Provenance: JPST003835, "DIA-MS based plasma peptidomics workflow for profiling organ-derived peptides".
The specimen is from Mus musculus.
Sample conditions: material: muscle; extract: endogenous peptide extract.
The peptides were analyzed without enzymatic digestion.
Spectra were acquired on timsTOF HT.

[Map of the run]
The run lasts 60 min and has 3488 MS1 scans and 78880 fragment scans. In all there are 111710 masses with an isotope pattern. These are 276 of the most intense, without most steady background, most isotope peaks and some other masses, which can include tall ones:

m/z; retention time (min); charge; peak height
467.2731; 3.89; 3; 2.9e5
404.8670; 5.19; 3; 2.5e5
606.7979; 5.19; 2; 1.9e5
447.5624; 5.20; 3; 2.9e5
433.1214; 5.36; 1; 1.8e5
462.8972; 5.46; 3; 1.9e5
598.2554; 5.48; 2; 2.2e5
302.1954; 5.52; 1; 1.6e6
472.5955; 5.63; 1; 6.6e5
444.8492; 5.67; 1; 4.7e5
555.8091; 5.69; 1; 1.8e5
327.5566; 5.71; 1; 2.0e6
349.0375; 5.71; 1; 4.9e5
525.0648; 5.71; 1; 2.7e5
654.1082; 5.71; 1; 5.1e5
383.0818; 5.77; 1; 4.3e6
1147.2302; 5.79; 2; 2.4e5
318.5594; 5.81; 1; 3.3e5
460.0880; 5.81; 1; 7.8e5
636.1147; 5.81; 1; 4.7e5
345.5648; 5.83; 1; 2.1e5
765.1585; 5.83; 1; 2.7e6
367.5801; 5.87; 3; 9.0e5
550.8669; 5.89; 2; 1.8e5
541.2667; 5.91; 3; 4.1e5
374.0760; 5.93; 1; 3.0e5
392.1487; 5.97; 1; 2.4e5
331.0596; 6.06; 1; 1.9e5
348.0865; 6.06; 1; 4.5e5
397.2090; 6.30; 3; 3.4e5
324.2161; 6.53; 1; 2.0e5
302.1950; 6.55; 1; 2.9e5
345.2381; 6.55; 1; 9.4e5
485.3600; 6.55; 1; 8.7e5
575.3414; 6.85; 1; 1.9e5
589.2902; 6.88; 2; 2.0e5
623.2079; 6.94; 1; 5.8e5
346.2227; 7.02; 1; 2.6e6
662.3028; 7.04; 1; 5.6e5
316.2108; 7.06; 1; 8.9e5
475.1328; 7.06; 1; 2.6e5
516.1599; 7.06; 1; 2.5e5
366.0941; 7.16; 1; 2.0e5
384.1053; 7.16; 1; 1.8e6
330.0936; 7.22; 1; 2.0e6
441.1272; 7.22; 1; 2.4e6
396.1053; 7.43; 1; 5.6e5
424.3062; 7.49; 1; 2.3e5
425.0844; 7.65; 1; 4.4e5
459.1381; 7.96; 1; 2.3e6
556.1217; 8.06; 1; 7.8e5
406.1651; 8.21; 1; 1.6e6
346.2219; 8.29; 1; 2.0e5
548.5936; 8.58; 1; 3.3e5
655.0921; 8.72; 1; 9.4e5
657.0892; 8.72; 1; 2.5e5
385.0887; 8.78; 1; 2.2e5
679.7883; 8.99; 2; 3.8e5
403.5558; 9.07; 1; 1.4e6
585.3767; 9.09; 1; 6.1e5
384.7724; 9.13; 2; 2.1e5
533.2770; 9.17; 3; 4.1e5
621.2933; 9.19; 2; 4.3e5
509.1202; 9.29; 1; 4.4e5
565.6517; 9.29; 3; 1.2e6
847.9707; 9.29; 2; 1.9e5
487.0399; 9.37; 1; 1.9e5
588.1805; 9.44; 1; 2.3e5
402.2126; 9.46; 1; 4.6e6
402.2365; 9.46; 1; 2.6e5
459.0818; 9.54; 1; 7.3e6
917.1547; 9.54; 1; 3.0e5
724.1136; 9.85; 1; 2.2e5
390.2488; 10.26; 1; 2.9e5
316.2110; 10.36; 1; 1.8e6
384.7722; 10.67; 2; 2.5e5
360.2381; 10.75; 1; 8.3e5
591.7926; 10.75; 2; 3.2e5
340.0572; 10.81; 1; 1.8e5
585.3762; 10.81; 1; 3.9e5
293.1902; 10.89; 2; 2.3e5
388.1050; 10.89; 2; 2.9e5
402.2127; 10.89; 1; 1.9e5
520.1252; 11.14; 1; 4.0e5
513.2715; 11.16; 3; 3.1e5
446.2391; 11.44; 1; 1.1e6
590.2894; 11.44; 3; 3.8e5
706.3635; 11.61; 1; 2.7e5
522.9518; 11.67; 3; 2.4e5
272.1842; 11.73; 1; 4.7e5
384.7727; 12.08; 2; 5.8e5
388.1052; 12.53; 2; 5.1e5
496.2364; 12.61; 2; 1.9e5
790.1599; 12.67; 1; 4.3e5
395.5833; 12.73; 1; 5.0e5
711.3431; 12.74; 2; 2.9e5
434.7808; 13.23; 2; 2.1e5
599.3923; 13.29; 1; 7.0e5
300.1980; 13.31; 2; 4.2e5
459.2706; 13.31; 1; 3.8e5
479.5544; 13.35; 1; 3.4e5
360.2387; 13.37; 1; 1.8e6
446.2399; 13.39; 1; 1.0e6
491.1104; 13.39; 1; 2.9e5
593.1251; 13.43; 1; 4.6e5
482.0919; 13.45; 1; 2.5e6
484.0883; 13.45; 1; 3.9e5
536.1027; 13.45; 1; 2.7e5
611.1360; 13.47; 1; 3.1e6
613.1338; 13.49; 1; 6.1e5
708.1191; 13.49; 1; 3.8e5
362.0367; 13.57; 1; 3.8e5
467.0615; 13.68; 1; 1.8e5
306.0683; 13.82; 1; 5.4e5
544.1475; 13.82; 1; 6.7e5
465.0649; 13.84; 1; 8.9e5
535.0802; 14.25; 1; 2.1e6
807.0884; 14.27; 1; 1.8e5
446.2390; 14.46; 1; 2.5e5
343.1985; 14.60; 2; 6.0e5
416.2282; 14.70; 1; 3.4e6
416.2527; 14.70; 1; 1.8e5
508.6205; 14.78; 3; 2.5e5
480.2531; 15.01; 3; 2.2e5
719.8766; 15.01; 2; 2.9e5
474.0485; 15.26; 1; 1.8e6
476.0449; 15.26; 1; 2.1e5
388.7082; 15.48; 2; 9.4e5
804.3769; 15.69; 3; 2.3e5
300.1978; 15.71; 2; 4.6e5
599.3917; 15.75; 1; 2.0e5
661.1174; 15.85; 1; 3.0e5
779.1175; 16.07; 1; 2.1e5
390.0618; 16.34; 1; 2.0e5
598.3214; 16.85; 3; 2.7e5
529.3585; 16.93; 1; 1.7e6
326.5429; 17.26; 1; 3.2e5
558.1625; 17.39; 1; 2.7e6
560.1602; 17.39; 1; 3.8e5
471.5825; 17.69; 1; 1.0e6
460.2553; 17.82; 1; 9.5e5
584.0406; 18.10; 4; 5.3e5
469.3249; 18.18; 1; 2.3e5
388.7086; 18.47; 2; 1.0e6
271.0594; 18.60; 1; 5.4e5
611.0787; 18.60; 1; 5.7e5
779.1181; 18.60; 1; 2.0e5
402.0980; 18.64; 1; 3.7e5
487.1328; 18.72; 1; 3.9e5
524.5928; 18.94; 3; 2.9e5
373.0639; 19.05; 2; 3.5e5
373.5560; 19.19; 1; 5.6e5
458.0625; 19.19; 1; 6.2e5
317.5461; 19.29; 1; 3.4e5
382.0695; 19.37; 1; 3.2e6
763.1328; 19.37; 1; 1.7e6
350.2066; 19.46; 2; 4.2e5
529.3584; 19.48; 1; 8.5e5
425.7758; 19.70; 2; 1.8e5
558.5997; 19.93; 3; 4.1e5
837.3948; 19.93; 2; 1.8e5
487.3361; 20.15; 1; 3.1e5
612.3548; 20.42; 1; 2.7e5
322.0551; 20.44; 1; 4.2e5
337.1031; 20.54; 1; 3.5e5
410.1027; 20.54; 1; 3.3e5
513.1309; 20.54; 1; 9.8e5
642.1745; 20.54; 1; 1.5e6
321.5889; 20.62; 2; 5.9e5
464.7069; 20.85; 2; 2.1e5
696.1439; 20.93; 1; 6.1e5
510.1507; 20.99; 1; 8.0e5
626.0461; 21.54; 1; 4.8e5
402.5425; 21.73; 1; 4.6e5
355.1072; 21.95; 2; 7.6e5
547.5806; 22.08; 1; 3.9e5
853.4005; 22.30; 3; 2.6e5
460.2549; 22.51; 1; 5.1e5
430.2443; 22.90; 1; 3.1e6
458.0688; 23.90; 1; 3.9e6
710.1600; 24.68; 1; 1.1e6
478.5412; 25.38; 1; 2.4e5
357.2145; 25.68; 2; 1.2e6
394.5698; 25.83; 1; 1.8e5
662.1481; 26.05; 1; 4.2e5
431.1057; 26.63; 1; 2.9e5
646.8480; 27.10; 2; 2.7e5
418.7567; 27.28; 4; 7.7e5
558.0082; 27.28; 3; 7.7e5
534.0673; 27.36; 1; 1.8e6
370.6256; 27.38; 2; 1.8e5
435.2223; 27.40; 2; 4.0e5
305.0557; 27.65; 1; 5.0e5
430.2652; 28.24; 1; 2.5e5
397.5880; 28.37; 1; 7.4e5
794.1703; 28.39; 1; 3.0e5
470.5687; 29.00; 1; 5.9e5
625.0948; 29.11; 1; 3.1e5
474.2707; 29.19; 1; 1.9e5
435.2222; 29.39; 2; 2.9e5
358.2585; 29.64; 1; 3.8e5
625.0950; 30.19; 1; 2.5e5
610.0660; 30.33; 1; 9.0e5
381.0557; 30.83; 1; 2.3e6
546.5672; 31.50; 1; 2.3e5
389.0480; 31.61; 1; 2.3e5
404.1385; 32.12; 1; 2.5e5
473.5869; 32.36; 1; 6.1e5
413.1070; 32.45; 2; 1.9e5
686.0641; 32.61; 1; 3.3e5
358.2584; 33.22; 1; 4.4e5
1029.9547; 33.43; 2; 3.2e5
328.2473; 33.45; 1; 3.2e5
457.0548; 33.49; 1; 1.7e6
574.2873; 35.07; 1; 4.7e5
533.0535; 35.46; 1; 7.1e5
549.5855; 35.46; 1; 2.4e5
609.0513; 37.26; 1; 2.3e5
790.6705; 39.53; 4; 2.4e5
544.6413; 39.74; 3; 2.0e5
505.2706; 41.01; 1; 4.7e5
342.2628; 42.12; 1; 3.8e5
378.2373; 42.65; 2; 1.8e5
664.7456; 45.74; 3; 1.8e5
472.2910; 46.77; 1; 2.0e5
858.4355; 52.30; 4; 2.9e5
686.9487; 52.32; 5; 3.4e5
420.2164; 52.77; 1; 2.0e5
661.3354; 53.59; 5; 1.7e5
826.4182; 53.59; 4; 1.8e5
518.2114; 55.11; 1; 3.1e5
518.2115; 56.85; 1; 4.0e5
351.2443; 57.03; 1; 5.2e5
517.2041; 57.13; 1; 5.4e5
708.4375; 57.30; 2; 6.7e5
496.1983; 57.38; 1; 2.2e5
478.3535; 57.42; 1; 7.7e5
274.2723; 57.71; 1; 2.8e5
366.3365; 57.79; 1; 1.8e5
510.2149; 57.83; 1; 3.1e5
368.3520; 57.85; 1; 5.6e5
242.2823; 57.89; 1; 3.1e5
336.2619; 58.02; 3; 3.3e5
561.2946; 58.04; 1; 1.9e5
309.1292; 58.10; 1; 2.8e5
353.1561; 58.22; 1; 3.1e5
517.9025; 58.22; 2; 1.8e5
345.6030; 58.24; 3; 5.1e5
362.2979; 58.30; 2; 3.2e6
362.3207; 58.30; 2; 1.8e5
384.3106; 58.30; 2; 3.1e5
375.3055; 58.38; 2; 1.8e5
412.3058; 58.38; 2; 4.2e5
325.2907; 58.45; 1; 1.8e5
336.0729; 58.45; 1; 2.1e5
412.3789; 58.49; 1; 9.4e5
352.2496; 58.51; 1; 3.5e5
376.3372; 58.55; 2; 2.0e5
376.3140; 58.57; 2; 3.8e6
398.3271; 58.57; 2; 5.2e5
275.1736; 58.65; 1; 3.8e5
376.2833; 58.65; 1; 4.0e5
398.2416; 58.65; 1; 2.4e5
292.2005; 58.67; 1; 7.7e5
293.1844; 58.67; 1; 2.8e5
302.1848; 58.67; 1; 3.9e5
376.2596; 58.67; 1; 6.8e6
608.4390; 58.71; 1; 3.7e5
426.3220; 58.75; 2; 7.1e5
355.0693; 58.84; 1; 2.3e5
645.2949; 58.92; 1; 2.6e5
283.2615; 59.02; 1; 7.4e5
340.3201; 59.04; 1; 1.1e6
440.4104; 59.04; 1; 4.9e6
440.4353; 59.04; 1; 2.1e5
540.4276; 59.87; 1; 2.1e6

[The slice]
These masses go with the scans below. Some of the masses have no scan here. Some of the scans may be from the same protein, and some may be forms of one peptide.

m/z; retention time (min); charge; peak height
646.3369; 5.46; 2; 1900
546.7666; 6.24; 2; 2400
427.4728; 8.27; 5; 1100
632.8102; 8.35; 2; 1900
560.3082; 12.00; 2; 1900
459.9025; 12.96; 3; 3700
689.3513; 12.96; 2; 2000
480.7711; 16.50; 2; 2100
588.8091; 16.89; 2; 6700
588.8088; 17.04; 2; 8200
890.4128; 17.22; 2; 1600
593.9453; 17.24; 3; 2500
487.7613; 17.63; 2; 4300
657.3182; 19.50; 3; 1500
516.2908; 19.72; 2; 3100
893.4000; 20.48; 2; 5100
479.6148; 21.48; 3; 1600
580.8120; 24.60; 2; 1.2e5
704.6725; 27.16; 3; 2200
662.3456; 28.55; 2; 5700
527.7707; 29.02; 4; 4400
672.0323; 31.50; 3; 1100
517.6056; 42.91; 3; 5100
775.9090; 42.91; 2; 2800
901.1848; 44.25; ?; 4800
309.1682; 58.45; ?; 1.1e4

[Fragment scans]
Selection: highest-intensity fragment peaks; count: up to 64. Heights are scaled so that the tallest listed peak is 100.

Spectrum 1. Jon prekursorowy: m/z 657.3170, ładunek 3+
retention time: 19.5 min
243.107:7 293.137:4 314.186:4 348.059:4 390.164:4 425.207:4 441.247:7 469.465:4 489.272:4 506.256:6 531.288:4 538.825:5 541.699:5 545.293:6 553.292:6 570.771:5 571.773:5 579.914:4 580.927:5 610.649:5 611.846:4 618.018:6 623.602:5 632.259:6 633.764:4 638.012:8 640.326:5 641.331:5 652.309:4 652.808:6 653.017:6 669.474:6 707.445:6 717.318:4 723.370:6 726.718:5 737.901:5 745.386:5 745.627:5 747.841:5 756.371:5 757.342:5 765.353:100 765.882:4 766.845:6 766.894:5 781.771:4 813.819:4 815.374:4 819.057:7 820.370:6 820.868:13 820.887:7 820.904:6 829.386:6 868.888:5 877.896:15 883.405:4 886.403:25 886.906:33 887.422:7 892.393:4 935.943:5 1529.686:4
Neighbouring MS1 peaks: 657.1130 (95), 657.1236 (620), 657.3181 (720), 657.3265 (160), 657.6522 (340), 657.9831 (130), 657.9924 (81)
What each peak is:
765.35  y12++
886.91  y14++ iso1
886.40  y14++
877.90  y14-NH3++
820.87  y13-NH3++
441.25  b4
243.11  internal-NQ
820.37  y13-H2O++
652.81  y10++ iso1
829.39  y13++
553.29  y4
506.26  y8++
935.94  y15++
570.77  y9++
640.33  y5
425.21  y3
1529.69  y12
390.16  internal-PEY
652.31  y10++
Match: VVNQPEYEEEISKYDK
Match probability: 99%

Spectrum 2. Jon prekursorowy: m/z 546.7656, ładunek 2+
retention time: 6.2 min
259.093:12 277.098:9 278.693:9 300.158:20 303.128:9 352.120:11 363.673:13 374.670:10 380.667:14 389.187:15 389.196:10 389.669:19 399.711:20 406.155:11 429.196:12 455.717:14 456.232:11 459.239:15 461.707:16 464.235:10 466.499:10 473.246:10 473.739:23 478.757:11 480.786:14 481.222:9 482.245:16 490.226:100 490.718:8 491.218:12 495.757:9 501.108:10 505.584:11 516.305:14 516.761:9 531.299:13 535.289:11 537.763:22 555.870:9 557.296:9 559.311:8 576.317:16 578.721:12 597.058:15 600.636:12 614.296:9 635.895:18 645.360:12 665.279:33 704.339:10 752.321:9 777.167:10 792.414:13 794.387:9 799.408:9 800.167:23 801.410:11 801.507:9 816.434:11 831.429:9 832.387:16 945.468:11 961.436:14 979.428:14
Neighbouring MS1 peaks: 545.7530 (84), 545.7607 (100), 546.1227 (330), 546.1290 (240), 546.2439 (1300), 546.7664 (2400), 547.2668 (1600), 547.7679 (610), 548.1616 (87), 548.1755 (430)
What each peak is:
490.23  y8++
665.28  y5
537.76  prec-H2O++
300.16  b3
399.71  b7-H2O++
461.71  y7++
389.19  internal-EKM
979.43  y8
961.44  y8-H2O
259.09  y2-H2O
816.43  b7
945.47  b8
464.24  b8-H2O++
473.25  b8++
277.10  y2
799.41  b7-NH3
481.22  y8-H2O++
Match: LGEKMKEEE
Match probability: 99%

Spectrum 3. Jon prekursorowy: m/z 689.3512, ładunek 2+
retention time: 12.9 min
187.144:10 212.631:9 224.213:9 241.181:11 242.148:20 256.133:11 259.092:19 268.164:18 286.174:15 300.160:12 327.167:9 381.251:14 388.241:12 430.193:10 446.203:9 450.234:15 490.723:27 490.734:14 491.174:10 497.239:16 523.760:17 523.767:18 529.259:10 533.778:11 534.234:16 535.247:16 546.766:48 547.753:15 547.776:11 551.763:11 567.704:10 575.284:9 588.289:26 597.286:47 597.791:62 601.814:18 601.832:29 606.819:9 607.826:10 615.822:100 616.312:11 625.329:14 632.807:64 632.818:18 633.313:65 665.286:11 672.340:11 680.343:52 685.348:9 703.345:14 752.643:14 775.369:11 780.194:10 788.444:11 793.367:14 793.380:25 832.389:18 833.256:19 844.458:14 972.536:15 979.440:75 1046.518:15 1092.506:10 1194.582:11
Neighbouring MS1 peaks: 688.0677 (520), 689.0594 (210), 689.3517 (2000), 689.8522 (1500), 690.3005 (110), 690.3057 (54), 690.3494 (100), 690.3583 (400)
Compared with scan 2, this peptide measures about 285.17 Da heavier. Recurring here: that scan's y5 and y8. Shifted by that mass, divided by the ion's charge: that scan's b8++ to 615.82 (b11++ here), y8++ to 632.81 (y11++ here).
What each peak is:
615.82  b11++
979.44  y8
633.31  y11++ iso1
632.81  y11++
597.79  y10++ iso1
680.34  prec-H2O++
546.77  y9++
597.29  y10++
588.29  y10-H2O++
793.38  y6
259.09  y2-H2O
268.16  b3-H2O
534.23  y4
972.54  b9
286.17  b3
381.25  b4-H2O
844.46  b8
665.29  y5
775.37  y6-H2O
1092.51  y9
606.82  b11-H2O++
446.20  internal-GEKM
Match: LATLGEKMKEEE
Match probability: 99%

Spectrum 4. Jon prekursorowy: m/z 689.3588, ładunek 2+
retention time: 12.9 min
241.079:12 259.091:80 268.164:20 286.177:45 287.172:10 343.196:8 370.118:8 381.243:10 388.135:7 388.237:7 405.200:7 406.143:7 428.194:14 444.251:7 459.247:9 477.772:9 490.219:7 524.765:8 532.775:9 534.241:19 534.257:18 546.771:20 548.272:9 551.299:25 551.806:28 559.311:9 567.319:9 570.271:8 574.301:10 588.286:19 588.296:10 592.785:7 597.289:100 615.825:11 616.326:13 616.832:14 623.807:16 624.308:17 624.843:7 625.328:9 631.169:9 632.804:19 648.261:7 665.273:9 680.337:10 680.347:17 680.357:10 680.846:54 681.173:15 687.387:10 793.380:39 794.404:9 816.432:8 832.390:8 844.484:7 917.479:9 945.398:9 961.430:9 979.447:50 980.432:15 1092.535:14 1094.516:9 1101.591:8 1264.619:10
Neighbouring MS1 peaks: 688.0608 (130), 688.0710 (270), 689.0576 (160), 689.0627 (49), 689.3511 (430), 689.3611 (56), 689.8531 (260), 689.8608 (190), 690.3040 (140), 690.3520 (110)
Same precursor as scan 3 and at about the same time. The peaks in common include that scan's b11++, y4, y5, y6, y8, y9++, y10++ and y11++.
What each peak is:
597.29  y10++
259.09  y2-H2O
680.85  prec-NH3++
979.45  y8
286.18  b3
793.38  y6
551.81  b10++ iso1
551.30  b10++
546.77  y9++
268.16  b3-H2O
632.80  y11++
534.24  y4
588.29  y10-H2O++
624.31  y11-H2O++ iso1
680.35  prec-H2O++
623.81  y11-H2O++
1092.54  y9
616.83  b11++ iso2
616.33  b11++ iso1
615.83  b11++
381.24  b4-H2O
1264.62  y11
567.32  b6-H2O
665.27  y5
477.77  b9-H2O++
961.43  y8-H2O
343.20  internal-ATLG
1101.59  b10
388.24  internal-KMK
388.14  y3-H2O
648.26  y5-NH3
490.22  y8++
406.14  y3
Match: LATLGEKMKEEE
Match probability: 90%

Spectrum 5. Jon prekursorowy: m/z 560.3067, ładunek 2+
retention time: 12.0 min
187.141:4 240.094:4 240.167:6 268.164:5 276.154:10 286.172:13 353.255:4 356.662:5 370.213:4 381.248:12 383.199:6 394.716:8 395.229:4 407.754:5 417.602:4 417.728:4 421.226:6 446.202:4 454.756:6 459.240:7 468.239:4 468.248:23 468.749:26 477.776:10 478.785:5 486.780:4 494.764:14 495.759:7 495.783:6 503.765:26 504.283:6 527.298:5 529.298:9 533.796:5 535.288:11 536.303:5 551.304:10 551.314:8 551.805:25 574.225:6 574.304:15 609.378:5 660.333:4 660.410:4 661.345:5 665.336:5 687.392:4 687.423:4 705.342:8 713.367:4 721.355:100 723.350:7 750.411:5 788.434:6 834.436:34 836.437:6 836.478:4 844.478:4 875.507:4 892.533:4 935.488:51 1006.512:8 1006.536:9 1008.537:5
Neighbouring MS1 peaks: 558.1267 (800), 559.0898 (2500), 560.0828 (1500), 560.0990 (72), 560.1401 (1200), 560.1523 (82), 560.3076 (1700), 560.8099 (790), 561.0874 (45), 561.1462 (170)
Compared with scan 3, the neutral mass is about 258.09 Da lighter. Shared peaks include that scan's b3. Moved by the same mass, divided by the ion's charge: scan 3's b11++ to 486.78 (b9++ here), y4 to 276.15 (y2 here), y6 to 535.29 (y4 here), y8 to 721.36 (y6 here), y9 to 834.44 (y7 here).
What each peak is:
721.36  y6
935.49  y8
834.44  y7
503.77  y9++
468.75  y8++ iso1
551.81  prec-NH3++
468.25  y8++
494.76  y9-H2O++
286.17  b3
381.25  b4-H2O
535.29  y4
276.15  y2
477.78  b9-H2O++
551.30  prec-H2O++
1006.51  y9
459.24  y8-H2O++
268.16  b3-H2O
417.73  y7++
486.78  b9++
Match: LATLGEKMKE
Match probability: 99%

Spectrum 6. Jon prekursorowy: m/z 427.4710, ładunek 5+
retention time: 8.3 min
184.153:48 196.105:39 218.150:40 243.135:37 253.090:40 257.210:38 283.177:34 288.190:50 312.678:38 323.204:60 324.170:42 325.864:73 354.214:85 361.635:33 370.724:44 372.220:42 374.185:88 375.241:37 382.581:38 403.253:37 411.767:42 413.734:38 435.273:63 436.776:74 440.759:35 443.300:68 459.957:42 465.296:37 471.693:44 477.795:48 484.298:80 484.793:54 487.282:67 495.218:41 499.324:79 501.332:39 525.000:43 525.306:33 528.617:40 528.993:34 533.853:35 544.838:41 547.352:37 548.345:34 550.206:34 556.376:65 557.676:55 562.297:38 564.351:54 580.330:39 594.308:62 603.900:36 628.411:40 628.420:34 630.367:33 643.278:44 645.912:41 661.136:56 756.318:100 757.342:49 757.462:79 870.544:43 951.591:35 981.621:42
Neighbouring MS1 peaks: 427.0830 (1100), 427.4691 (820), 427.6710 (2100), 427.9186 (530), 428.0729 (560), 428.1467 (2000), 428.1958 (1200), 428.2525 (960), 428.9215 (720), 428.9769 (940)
What each peak is:
484.30  y9++
757.46  y7
443.30  y4
323.20  y9+++
564.35  b16+++
370.72  y7-NH3++
870.54  y8
981.62  b9
628.41  y6
218.15  y2
548.35  y10++
Match: GLKLRGKDIGKPIEKGPKAK
Match probability: 90%

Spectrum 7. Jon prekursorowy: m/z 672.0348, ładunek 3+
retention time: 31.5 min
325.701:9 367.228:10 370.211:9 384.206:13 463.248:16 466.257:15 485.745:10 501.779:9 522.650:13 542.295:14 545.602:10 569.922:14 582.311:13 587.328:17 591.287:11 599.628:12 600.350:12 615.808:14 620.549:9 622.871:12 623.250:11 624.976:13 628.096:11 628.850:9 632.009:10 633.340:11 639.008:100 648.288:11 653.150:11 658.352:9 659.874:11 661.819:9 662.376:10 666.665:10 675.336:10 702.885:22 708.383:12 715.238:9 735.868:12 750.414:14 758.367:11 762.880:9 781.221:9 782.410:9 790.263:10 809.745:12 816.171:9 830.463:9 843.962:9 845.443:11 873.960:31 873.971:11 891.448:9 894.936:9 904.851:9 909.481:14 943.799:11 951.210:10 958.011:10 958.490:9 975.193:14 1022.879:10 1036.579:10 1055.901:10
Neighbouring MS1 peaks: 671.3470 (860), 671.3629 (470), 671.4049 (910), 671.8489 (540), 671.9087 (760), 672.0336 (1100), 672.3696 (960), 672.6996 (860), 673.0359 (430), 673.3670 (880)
What each peak is:
639.01  y18+++
873.96  y16++
702.89  y13++
587.33  b11++
463.25  y5
466.26  b9++
909.48  y17++
542.30  y10++
845.44  y15++
485.75  y9++
958.01  y18++
Match: VPAGWVLAHLESYKKSSAA
Match probability: 99%

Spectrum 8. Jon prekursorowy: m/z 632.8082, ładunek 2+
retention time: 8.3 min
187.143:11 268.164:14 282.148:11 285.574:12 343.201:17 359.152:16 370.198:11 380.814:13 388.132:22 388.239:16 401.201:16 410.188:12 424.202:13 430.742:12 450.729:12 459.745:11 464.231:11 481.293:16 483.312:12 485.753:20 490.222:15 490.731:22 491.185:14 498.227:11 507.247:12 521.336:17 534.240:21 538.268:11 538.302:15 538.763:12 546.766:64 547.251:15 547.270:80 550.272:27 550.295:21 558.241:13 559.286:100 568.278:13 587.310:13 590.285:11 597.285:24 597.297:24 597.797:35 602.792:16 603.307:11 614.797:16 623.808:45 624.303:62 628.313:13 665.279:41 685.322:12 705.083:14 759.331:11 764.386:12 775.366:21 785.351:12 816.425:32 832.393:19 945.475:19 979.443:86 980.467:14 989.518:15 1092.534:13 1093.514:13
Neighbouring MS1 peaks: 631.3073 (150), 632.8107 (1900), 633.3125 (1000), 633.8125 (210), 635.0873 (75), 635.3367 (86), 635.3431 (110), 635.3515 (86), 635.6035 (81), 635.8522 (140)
Against scan 3, the neutral mass is about 113.09 Da lighter. Shared peaks include scan 3's y4, y5, y8, y9++ and y10++. Shifted by that mass, divided by the ion's charge: scan 3's b11++ to 559.29 (b10++ here).
What each peak is:
559.29  b10++
979.44  y8
547.27  y9++ iso1
546.77  y9++
624.30  prec-NH3++
623.81  prec-H2O++
665.28  y5
550.27  b10-H2O++
597.29  y10++
388.13  y3-H2O
534.24  y4
775.37  y6-H2O
485.75  b9-H2O++
343.20  b4
401.20  internal-TLGE
388.24  internal-KMK
490.22  y8++
268.16  b3-H2O
1092.53  y9
Match: ATLGEKMKEEE
Match probability: 90%

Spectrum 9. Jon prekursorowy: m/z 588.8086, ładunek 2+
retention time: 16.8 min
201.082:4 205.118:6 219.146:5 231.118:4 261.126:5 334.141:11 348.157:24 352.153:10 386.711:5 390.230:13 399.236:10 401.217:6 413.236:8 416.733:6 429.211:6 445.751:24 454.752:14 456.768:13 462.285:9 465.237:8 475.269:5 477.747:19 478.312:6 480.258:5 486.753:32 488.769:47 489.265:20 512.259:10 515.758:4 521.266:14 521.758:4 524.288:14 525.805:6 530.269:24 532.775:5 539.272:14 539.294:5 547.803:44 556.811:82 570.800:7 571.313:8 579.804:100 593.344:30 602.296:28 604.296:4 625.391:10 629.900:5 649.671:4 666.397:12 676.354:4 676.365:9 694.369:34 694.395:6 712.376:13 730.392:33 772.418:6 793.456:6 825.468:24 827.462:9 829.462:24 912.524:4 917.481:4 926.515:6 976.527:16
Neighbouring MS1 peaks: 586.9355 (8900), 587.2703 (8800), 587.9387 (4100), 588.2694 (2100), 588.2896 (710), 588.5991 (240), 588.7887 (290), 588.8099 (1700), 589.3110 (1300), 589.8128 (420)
What each peak is:
579.80  prec-H2O++
556.81  prec-CH4SO++
488.77  y8++
694.37  b6-H2O
730.39  y6
486.75  b8++
602.30  y5
348.16  b3
829.46  y7
530.27  b9++
825.47  b7
477.75  b8-H2O++
976.53  y8
524.29  y9++
521.27  b9-H2O++
456.77  y8-CH4SO++
712.38  b6
666.40  y6-CH4SO
334.14  y3-H2O
352.15  y3
413.24  b7++
465.24  y4
205.12  y2
478.31  internal-VKHI
429.21  b4-H2O
261.13  internal-IM[Oxidation]
480.26  y8-NH3++
521.76  b9-NH3++
Match: EAFVKHIM[Oxidation]SV
Match probability: 99%

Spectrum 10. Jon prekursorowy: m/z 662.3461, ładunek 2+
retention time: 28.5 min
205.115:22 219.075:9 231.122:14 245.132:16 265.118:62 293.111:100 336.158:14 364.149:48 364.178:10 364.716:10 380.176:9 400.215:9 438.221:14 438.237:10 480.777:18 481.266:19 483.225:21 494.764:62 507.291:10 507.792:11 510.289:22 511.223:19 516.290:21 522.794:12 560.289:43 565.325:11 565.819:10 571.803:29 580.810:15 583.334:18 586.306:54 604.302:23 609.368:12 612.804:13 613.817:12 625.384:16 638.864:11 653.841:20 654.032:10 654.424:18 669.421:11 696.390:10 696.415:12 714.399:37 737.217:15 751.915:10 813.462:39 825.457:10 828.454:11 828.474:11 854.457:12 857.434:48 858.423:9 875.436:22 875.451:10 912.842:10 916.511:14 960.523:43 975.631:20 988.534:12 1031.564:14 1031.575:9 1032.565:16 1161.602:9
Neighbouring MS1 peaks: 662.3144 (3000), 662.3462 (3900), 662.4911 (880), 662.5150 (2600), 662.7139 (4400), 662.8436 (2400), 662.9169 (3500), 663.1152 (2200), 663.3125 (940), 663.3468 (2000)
What each peak is:
293.11  b2
494.76  b8++
265.12  a2
586.31  y5
857.43  b7-H2O
364.15  b3
560.29  b9++
960.52  y8
813.46  y7
714.40  y6
571.80  y10-H2O++
205.12  y2
875.44  b7
516.29  y9++
483.23  a4
653.84  prec-NH3++
511.22  b4
480.78  y8++
245.13  internal-IM
580.81  y10++
438.22  b7++
336.16  y3
988.53  b8
507.79  y9-H2O++ iso1
507.29  y9-H2O++
696.39  y6-H2O
858.42  b7-NH3
1031.58  y9
Match: YEAFVKHIMSV
Match probability: 99%

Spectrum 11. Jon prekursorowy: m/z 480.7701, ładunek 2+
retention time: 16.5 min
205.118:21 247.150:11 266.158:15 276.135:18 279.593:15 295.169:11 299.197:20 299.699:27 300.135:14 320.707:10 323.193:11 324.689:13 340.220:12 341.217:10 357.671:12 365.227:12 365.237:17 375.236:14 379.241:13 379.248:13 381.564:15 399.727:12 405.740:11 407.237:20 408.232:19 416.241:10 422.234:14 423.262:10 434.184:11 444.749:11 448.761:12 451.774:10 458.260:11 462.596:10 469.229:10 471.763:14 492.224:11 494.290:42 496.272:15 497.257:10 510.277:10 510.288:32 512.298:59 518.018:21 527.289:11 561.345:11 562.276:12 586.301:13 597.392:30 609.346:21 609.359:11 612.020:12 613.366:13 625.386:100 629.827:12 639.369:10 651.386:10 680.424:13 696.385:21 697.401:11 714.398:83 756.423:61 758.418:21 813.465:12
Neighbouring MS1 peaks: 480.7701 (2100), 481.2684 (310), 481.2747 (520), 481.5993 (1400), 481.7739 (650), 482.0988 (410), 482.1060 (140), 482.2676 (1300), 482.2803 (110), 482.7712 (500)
Compared with scan 10, this peptide measures about 363.15 Da lighter. The peaks in common include that scan's y2, y5, y6 and y7. Shifted by that mass: scan 10's b8 to 625.39 (b5 here).
What each peak is:
625.39  b5
714.40  y6
756.42  b6
512.30  b4
494.29  b4-H2O
510.29  internal-KHIM
597.39  a5
205.12  y2
696.39  y6-H2O
407.24  y7++
422.23  b7++
375.24  b3
471.76  prec-H2O++
379.25  internal-KHI
586.30  y5
365.23  internal-VKH
813.47  y7
Match: FVKHIMSV
Match probability: 99%

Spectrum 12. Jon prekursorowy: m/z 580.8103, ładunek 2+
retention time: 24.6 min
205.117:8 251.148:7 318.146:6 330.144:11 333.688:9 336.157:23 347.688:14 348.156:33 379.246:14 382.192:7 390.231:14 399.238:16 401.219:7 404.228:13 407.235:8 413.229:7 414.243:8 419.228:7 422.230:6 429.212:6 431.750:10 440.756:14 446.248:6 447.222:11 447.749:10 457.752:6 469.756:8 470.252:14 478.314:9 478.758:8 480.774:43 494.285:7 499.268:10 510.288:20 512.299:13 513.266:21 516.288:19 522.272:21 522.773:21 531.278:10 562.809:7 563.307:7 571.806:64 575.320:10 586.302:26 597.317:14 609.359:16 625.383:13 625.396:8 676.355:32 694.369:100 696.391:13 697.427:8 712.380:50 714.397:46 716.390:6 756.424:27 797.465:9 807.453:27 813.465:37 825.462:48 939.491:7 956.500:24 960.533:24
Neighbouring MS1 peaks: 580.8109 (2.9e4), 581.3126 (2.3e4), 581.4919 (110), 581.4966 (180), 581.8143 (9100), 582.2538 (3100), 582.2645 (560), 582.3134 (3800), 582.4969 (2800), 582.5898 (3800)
Relative to scan 9, the neutral mass is about 16.00 Da lighter. Shared peaks include that scan's b3, b6, b7, b7++ and y2. Shifted by that mass, divided by the ion's charge: that scan's b8++ to 478.76, b9++ to 522.27, y3 to 336.16, y5 to 586.30, y6 to 714.40.
What each peak is:
694.37  b6-H2O
571.81  prec-H2O++
712.38  b6
825.46  b7
714.40  y6
480.77  y8++
813.47  y7
348.16  b3
807.45  b7-H2O
586.30  y5
956.50  b8
960.53  y8
336.16  y3
513.27  b9-H2O++
522.77  b9++ iso1
522.27  b9++
510.29  internal-KHIM
516.29  y9++
347.69  b6-H2O++
379.25  internal-KHI
512.30  internal-FVKH
696.39  y6-H2O
404.23  b7-H2O++
447.22  b4
330.14  b3-H2O
575.32  b5
478.31  internal-VKHI
797.47  a7
407.24  y7++
469.76  b8-H2O++
205.12  y2
478.76  b8++
382.19  internal-HIM
419.23  a4
413.23  b7++
251.15  internal-HI
318.15  y3-H2O
429.21  b4-H2O
Match: EAFVKHIMSV
Match probability: 99%

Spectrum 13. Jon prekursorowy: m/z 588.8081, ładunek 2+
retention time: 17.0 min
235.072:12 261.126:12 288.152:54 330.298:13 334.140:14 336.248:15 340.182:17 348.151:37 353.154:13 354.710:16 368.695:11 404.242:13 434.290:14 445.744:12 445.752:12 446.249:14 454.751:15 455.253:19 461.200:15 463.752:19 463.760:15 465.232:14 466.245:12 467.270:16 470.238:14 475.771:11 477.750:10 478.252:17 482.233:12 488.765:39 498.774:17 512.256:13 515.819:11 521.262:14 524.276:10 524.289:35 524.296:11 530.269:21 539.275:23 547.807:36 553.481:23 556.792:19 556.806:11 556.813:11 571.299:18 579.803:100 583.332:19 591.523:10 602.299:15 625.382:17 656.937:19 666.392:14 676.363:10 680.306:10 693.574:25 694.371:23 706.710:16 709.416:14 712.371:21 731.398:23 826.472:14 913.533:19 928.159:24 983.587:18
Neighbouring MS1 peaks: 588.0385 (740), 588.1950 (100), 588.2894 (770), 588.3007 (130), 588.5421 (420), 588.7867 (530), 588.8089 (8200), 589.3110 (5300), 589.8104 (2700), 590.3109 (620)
The same precursor as scan 9 and at about the same time. The peaks in common include that scan's b3, b6, b9++, y4, y5, y8++ and y9++.
What each peak is:
579.80  prec-H2O++
288.15  y3-CH4SO
488.77  y8++
348.15  b3
524.29  y9++
694.37  b6-H2O
712.37  b6
530.27  b9++
602.30  y5
334.14  y3-H2O
465.23  y4
521.26  b9-H2O++
666.39  y6-CH4SO
556.81  prec-CH4SO++
477.75  b8-H2O++
Match: EAFVKHIM[Oxidation]SV
Match probability: 98%

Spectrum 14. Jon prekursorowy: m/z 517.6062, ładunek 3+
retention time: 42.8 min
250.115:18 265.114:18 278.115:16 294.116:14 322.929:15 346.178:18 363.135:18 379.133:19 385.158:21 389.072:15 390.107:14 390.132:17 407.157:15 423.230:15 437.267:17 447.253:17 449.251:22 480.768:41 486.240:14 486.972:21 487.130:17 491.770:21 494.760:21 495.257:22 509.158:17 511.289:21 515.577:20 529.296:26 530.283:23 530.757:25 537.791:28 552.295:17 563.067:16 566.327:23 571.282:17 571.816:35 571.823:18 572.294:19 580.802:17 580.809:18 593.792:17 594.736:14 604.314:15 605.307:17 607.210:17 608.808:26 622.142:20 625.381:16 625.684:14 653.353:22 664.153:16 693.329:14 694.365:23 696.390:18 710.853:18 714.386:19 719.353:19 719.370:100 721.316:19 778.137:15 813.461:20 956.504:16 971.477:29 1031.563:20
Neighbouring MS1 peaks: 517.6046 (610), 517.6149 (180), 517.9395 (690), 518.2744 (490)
Relative to scan 10, the neutral mass is about 227.12 Da heavier. Recurring here: scan 10's y6, y7, y8++, y9 and y10++.
What each peak is:
719.37  y12++
480.77  y8++
813.46  y7
1031.56  y9
721.32  b6-NH3
714.39  y6
572.29  y10-NH3++
580.81  y10++
710.85  y12-NH3++
696.39  y6-H2O
407.16  internal-NYE
Match: INYEAFVKHIMSV
Match probability: 99%

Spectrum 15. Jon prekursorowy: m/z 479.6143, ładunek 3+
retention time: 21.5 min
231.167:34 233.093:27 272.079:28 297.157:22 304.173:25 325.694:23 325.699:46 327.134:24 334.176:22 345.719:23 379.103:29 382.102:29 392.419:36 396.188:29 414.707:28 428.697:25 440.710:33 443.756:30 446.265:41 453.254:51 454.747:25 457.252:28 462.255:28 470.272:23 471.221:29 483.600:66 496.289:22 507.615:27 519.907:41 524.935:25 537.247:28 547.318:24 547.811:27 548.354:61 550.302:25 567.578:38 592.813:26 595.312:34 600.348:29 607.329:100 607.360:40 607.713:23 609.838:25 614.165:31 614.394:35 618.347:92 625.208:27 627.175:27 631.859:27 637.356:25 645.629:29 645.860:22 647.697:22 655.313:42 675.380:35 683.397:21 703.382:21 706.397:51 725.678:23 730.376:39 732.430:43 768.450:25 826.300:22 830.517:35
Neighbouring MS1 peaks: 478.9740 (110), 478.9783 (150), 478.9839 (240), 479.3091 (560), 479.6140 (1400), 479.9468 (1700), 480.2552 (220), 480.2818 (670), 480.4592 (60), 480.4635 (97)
What each peak is:
607.33  b5
618.35  y6
453.25  b4-NH3
706.40  b6
446.27  y4
304.17  b5++
637.36  b12-NH3++
547.32  y5
470.27  b4
496.29  b9++
645.86  b12++
683.40  y12++
Match: AELRHVLATLGEK
Match probability: 99%

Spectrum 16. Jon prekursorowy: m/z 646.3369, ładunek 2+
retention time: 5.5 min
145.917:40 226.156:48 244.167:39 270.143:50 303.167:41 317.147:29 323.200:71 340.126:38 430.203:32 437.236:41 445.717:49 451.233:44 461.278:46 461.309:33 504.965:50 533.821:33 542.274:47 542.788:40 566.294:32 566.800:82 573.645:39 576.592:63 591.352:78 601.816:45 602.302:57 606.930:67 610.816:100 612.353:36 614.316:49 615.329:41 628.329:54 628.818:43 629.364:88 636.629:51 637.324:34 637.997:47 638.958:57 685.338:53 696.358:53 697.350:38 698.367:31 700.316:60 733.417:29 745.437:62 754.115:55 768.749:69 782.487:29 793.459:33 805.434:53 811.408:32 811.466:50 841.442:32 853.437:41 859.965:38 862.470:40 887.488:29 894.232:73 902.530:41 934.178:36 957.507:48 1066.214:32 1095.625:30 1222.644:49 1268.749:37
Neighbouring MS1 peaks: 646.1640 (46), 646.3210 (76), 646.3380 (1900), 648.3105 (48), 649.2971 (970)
What each peak is:
610.82  y11++
591.35  y6
602.30  y11-NH3++
957.51  b8
601.82  b11++
451.23  b4
637.32  prec-H2O++
566.29  b10++
811.41  b7-H2O
841.44  y8
317.15  y4-H2O
Match: AHLESYKKSSAA
Match probability: 50%
Other candidates: another sequence or form (50%)

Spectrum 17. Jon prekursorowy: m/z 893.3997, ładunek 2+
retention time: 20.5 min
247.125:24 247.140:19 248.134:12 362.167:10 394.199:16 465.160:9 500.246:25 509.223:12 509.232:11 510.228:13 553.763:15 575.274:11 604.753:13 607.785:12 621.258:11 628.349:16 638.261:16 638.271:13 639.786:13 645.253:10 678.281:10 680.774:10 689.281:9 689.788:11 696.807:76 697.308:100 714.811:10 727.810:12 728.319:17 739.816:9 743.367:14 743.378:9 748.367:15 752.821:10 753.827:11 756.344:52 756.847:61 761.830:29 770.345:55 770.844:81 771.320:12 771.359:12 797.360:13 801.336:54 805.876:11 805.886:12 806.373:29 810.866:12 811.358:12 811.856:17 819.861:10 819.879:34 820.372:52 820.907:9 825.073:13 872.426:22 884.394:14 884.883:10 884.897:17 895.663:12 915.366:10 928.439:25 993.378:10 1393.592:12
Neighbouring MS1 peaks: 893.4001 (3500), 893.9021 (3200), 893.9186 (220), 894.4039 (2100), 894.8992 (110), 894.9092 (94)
What each peak is:
697.31  b13++ iso1
770.84  b14++ iso1
696.81  b13++
770.35  b14++
801.34  y6
819.88  b15++
761.83  b14-NH3++
928.44  b9
500.25  b5
247.13  y2
811.86  b15-NH3++ iso1
884.90  prec-H2O++ iso1
628.35  b6
394.20  y3
743.37  b7
884.39  prec-H2O++
638.27  y5
810.87  b15-H2O++
811.36  b15-NH3++
509.22  y4
884.88  prec-NH3++
915.37  y8
465.16  internal-GYED
Match: AISNNKDQGGYEDFVE
Match probability: 99%

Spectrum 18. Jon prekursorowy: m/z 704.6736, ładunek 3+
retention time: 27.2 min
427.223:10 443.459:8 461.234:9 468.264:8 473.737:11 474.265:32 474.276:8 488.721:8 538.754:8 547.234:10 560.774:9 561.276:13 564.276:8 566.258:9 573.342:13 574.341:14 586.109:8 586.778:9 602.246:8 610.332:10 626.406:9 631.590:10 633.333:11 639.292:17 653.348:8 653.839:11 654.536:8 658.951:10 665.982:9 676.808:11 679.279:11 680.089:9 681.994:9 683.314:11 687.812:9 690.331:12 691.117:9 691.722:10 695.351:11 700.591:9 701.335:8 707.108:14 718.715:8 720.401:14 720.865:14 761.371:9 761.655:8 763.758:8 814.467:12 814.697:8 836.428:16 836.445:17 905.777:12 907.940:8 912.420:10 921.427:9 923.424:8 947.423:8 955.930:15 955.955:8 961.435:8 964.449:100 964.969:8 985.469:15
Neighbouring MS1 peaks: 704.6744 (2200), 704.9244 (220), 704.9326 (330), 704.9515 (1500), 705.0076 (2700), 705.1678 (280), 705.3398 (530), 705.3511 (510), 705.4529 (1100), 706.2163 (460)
What each peak is:
964.45  y17++
474.27  y4
639.29  b12++
985.47  b10
955.93  y17-NH3++
720.40  y6
573.34  y5
473.74  y8-H2O++
676.81  y12-NH3++
610.33  b6-H2O
912.42  y16-NH3++
687.81  b13-H2O++
566.26  b11-NH3++
564.28  y9++
Match: AISNNKDQGGYEDFVEGLR
Match probability: 90%

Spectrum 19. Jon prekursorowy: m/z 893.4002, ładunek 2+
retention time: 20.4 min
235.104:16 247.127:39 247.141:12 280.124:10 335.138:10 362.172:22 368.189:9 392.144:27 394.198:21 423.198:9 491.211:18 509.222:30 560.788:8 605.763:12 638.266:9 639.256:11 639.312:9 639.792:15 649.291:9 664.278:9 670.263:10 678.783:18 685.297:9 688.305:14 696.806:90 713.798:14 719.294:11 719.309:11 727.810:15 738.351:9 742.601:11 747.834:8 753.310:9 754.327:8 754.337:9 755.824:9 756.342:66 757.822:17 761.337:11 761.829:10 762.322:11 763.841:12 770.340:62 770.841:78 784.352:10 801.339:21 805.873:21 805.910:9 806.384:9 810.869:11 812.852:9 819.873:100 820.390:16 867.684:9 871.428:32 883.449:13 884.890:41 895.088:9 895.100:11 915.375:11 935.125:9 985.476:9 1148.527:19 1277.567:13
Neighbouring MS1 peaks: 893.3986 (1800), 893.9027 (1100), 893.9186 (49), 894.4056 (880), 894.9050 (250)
Same precursor as scan 17 and at about the same time. Recurring here: scan 17's b14++, b15++, y2, y3, y4, y5, y6 and y8.
What each peak is:
819.87  b15++
696.81  b13++
770.84  b14++ iso1
770.34  b14++
884.89  prec-NH3++
247.13  y2
871.43  b8
509.22  y4
392.14  internal-EDF
362.17  internal-DFV
801.34  y6
394.20  y3
1148.53  b11
491.21  y4-H2O
757.82  y13++
1277.57  b12
761.34  b14-H2O++
915.38  y8
810.87  b15-H2O++
761.83  b14-NH3++
985.48  b10
638.27  y5
368.19  b4-H2O
Match: AISNNKDQGGYEDFVE
Match probability: 99%

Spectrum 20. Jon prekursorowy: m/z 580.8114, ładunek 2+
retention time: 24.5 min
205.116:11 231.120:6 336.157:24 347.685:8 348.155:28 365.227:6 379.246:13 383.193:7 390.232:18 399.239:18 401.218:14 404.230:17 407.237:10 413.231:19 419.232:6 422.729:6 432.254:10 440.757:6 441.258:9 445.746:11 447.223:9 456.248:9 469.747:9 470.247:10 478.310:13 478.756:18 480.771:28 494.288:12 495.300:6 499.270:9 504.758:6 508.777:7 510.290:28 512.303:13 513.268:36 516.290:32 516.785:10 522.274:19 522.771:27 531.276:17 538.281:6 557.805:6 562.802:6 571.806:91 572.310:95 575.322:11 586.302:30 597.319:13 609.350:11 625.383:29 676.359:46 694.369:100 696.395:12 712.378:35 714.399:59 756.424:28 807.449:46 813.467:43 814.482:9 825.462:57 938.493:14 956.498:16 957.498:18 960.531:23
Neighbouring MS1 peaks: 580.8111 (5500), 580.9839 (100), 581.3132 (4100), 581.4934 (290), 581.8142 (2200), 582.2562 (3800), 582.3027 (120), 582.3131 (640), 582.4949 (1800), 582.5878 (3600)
The same precursor as scan 12 and at about the same time. Shared peaks include scan 12's y3, y5, y6, y7, y7++, y8, y8++ and y9++.
What each peak is:
694.37  b6-H2O
572.31  prec-H2O++ iso1
571.81  prec-H2O++
714.40  y6
825.46  b7
807.45  b7-H2O
813.47  y7
513.27  b9-H2O++
712.38  b6
516.29  y9++
586.30  y5
480.77  y8++
348.16  b3
336.16  y3
960.53  y8
413.23  b7++
522.27  b9++
957.50  b8 iso1
478.76  b8++
404.23  b7-H2O++
956.50  b8
938.49  b8-H2O
478.31  internal-VKHI
379.25  internal-KHI
696.40  y6-H2O
205.12  y2
575.32  b5
407.24  y7++
470.25  b8-NH3++
447.22  b4
469.75  b8-H2O++
347.69  b6-H2O++
365.23  internal-VKH
419.23  a4
Match: EAFVKHIMSV
Match probability: 99%

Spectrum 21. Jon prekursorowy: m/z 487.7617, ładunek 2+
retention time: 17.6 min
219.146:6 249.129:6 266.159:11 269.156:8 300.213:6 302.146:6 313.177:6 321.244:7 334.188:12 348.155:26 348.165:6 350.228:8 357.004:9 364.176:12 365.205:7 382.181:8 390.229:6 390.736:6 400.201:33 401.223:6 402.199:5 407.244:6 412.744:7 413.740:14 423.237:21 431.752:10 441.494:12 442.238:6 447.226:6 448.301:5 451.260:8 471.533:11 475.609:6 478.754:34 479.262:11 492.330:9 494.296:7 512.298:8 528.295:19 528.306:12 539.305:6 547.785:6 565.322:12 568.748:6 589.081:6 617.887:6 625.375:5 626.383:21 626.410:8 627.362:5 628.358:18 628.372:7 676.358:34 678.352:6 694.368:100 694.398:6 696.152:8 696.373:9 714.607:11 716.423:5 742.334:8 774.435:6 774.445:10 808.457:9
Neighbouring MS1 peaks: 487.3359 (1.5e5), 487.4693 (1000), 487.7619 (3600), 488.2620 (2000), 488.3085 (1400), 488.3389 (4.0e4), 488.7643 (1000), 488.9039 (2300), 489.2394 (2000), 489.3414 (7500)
Relative to scan 12, this peptide measures about 186.10 Da lighter. The peaks in common include that scan's b3 and b4. Shifted by that mass, divided by the ion's charge: scan 12's y5 to 400.20 (y3 here), y6 to 528.30 (y4 here), y7 to 627.36 (y5 here), y8 to 774.44 (y6 here), y9++ to 423.24 (y7++ here).
What each peak is:
694.37  b6-H2O
478.75  prec-H2O++
400.20  y3
348.16  b3
423.24  y7++
528.30  y4
512.30  internal-FVKH
447.23  b4
774.44  y6
627.36  y5
Match: EAFVKHIM
Match probability: 99%

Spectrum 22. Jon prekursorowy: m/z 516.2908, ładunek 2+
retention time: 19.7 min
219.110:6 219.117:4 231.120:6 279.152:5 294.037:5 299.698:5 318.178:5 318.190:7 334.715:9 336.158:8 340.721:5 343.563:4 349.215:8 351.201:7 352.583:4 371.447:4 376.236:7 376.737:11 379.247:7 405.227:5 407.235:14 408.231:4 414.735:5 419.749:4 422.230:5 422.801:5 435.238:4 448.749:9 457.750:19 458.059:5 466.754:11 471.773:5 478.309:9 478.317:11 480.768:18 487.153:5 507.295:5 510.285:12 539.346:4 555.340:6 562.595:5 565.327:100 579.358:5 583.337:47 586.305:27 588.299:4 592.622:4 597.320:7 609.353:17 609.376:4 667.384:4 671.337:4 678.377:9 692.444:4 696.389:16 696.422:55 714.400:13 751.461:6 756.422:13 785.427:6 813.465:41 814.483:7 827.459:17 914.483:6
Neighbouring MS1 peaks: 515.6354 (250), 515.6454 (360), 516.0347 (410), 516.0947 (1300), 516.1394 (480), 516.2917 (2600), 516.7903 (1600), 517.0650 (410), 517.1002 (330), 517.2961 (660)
Against scan 11, the neutral mass is about 71.04 Da heavier. Shared peaks include that scan's y5, y6, y7 and y7++. Moved by the same mass, divided by the ion's charge: that scan's b4 to 583.34 (b5 here), b5 to 696.42 (b6 here), b6 to 827.46 (b7 here), b7++ to 457.75 (b8++ here).
What each peak is:
565.33  b5-H2O
696.42  b6
583.34  b5
813.47  y7
586.31  y5
457.75  b8++
480.77  y8++
827.46  b7
696.39  y6-H2O
407.24  y7++
714.40  y6
510.29  internal-KHIM
448.75  b8-H2O++
336.16  y3
379.25  internal-KHI
555.34  a5
219.11  b2
914.48  b8
471.77  y8-H2O++
405.23  b7-H2O++
318.18  b3
Match: AFVKHIMSV
Match probability: 99%

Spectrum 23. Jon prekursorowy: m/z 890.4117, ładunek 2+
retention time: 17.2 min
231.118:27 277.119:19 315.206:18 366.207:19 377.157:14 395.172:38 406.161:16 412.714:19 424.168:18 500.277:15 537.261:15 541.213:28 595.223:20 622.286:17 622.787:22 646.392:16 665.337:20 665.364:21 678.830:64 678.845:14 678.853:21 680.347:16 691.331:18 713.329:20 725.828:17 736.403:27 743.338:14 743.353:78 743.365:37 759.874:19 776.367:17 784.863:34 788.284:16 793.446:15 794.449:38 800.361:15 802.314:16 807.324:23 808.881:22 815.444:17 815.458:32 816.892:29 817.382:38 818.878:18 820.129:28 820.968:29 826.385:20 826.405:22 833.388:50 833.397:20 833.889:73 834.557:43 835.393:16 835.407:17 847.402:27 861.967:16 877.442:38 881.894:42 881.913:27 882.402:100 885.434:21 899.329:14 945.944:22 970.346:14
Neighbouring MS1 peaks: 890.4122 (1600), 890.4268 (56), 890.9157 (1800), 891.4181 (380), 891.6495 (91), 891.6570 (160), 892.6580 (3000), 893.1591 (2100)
What each peak is:
743.35  b13++
678.83  b12++
881.89  prec-NH3++
395.17  b4-H2O
784.86  y13++
816.89  b14++
622.79  b11++ iso1
833.40  y14++
277.12  y2-H2O
424.17  y3
622.29  b11++
776.37  y13-NH3++
802.31  b7
406.16  y3-H2O
537.26  y4
793.45  y6
970.35  b9-NH3
899.33  b8-NH3
Match: NPSNEEMNAKKIEFE
Match probability: 98%

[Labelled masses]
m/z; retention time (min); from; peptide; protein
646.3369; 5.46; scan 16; AHLESYKKSSAA (only a guess); Cox8b, if the peptide is right
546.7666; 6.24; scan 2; LGEKMKEEE; Myl1
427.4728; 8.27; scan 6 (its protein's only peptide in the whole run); GLKLRGKDIGKPIEKGPKAK; Edf1 (rests on one peptide)
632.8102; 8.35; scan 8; ATLGEKMKEEE; -
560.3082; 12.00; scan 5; LATLGEKMKE; Myl1
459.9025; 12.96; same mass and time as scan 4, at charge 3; LATLGEKMKEEE; Myl1
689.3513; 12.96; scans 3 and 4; LATLGEKMKEEE; Myl1
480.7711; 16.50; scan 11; FVKHIMSV; Myl1
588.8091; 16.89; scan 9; EAFVKHIM[Oxidation]SV; Myl1
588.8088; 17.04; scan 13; EAFVKHIM[Oxidation]SV; Myl1
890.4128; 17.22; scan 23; NPSNEEMNAKKIEFE; Myl1
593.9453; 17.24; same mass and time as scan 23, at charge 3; NPSNEEMNAKKIEFE; Myl1
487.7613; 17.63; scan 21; EAFVKHIM; Myl1 (or a close relative)
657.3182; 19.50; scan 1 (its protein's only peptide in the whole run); VVNQPEYEEEISKYDK; Ogdh (rests on one peptide)
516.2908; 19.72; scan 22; AFVKHIMSV; Myl1
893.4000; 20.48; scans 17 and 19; AISNNKDQGGYEDFVE; Myl1
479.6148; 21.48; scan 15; AELRHVLATLGEK; Myl1 (or a close relative)
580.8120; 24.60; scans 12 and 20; EAFVKHIMSV; Myl1
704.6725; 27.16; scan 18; AISNNKDQGGYEDFVEGLR; Myl1
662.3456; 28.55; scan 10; YEAFVKHIMSV; Myl1
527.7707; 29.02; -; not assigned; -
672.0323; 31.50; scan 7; VPAGWVLAHLESYKKSSAA; Cox8b
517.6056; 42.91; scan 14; INYEAFVKHIMSV; Myl1
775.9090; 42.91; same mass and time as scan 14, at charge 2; INYEAFVKHIMSV; Myl1
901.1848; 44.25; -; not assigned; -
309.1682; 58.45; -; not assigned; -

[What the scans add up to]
- Scans 2, 3, 4, 5, 9, 10, 11, 12, 13, 14, 15, 17, 18, 19, 20, 21, 22 and 23: 13 peptides of Myosin light chain 1/3, skeletal muscle isoform (Myl1, P05977). These scans cover residues 91-105, 113-131, 144-161 and 176-188 of its 188 residues. 2 of the peptides could also come from a close relative.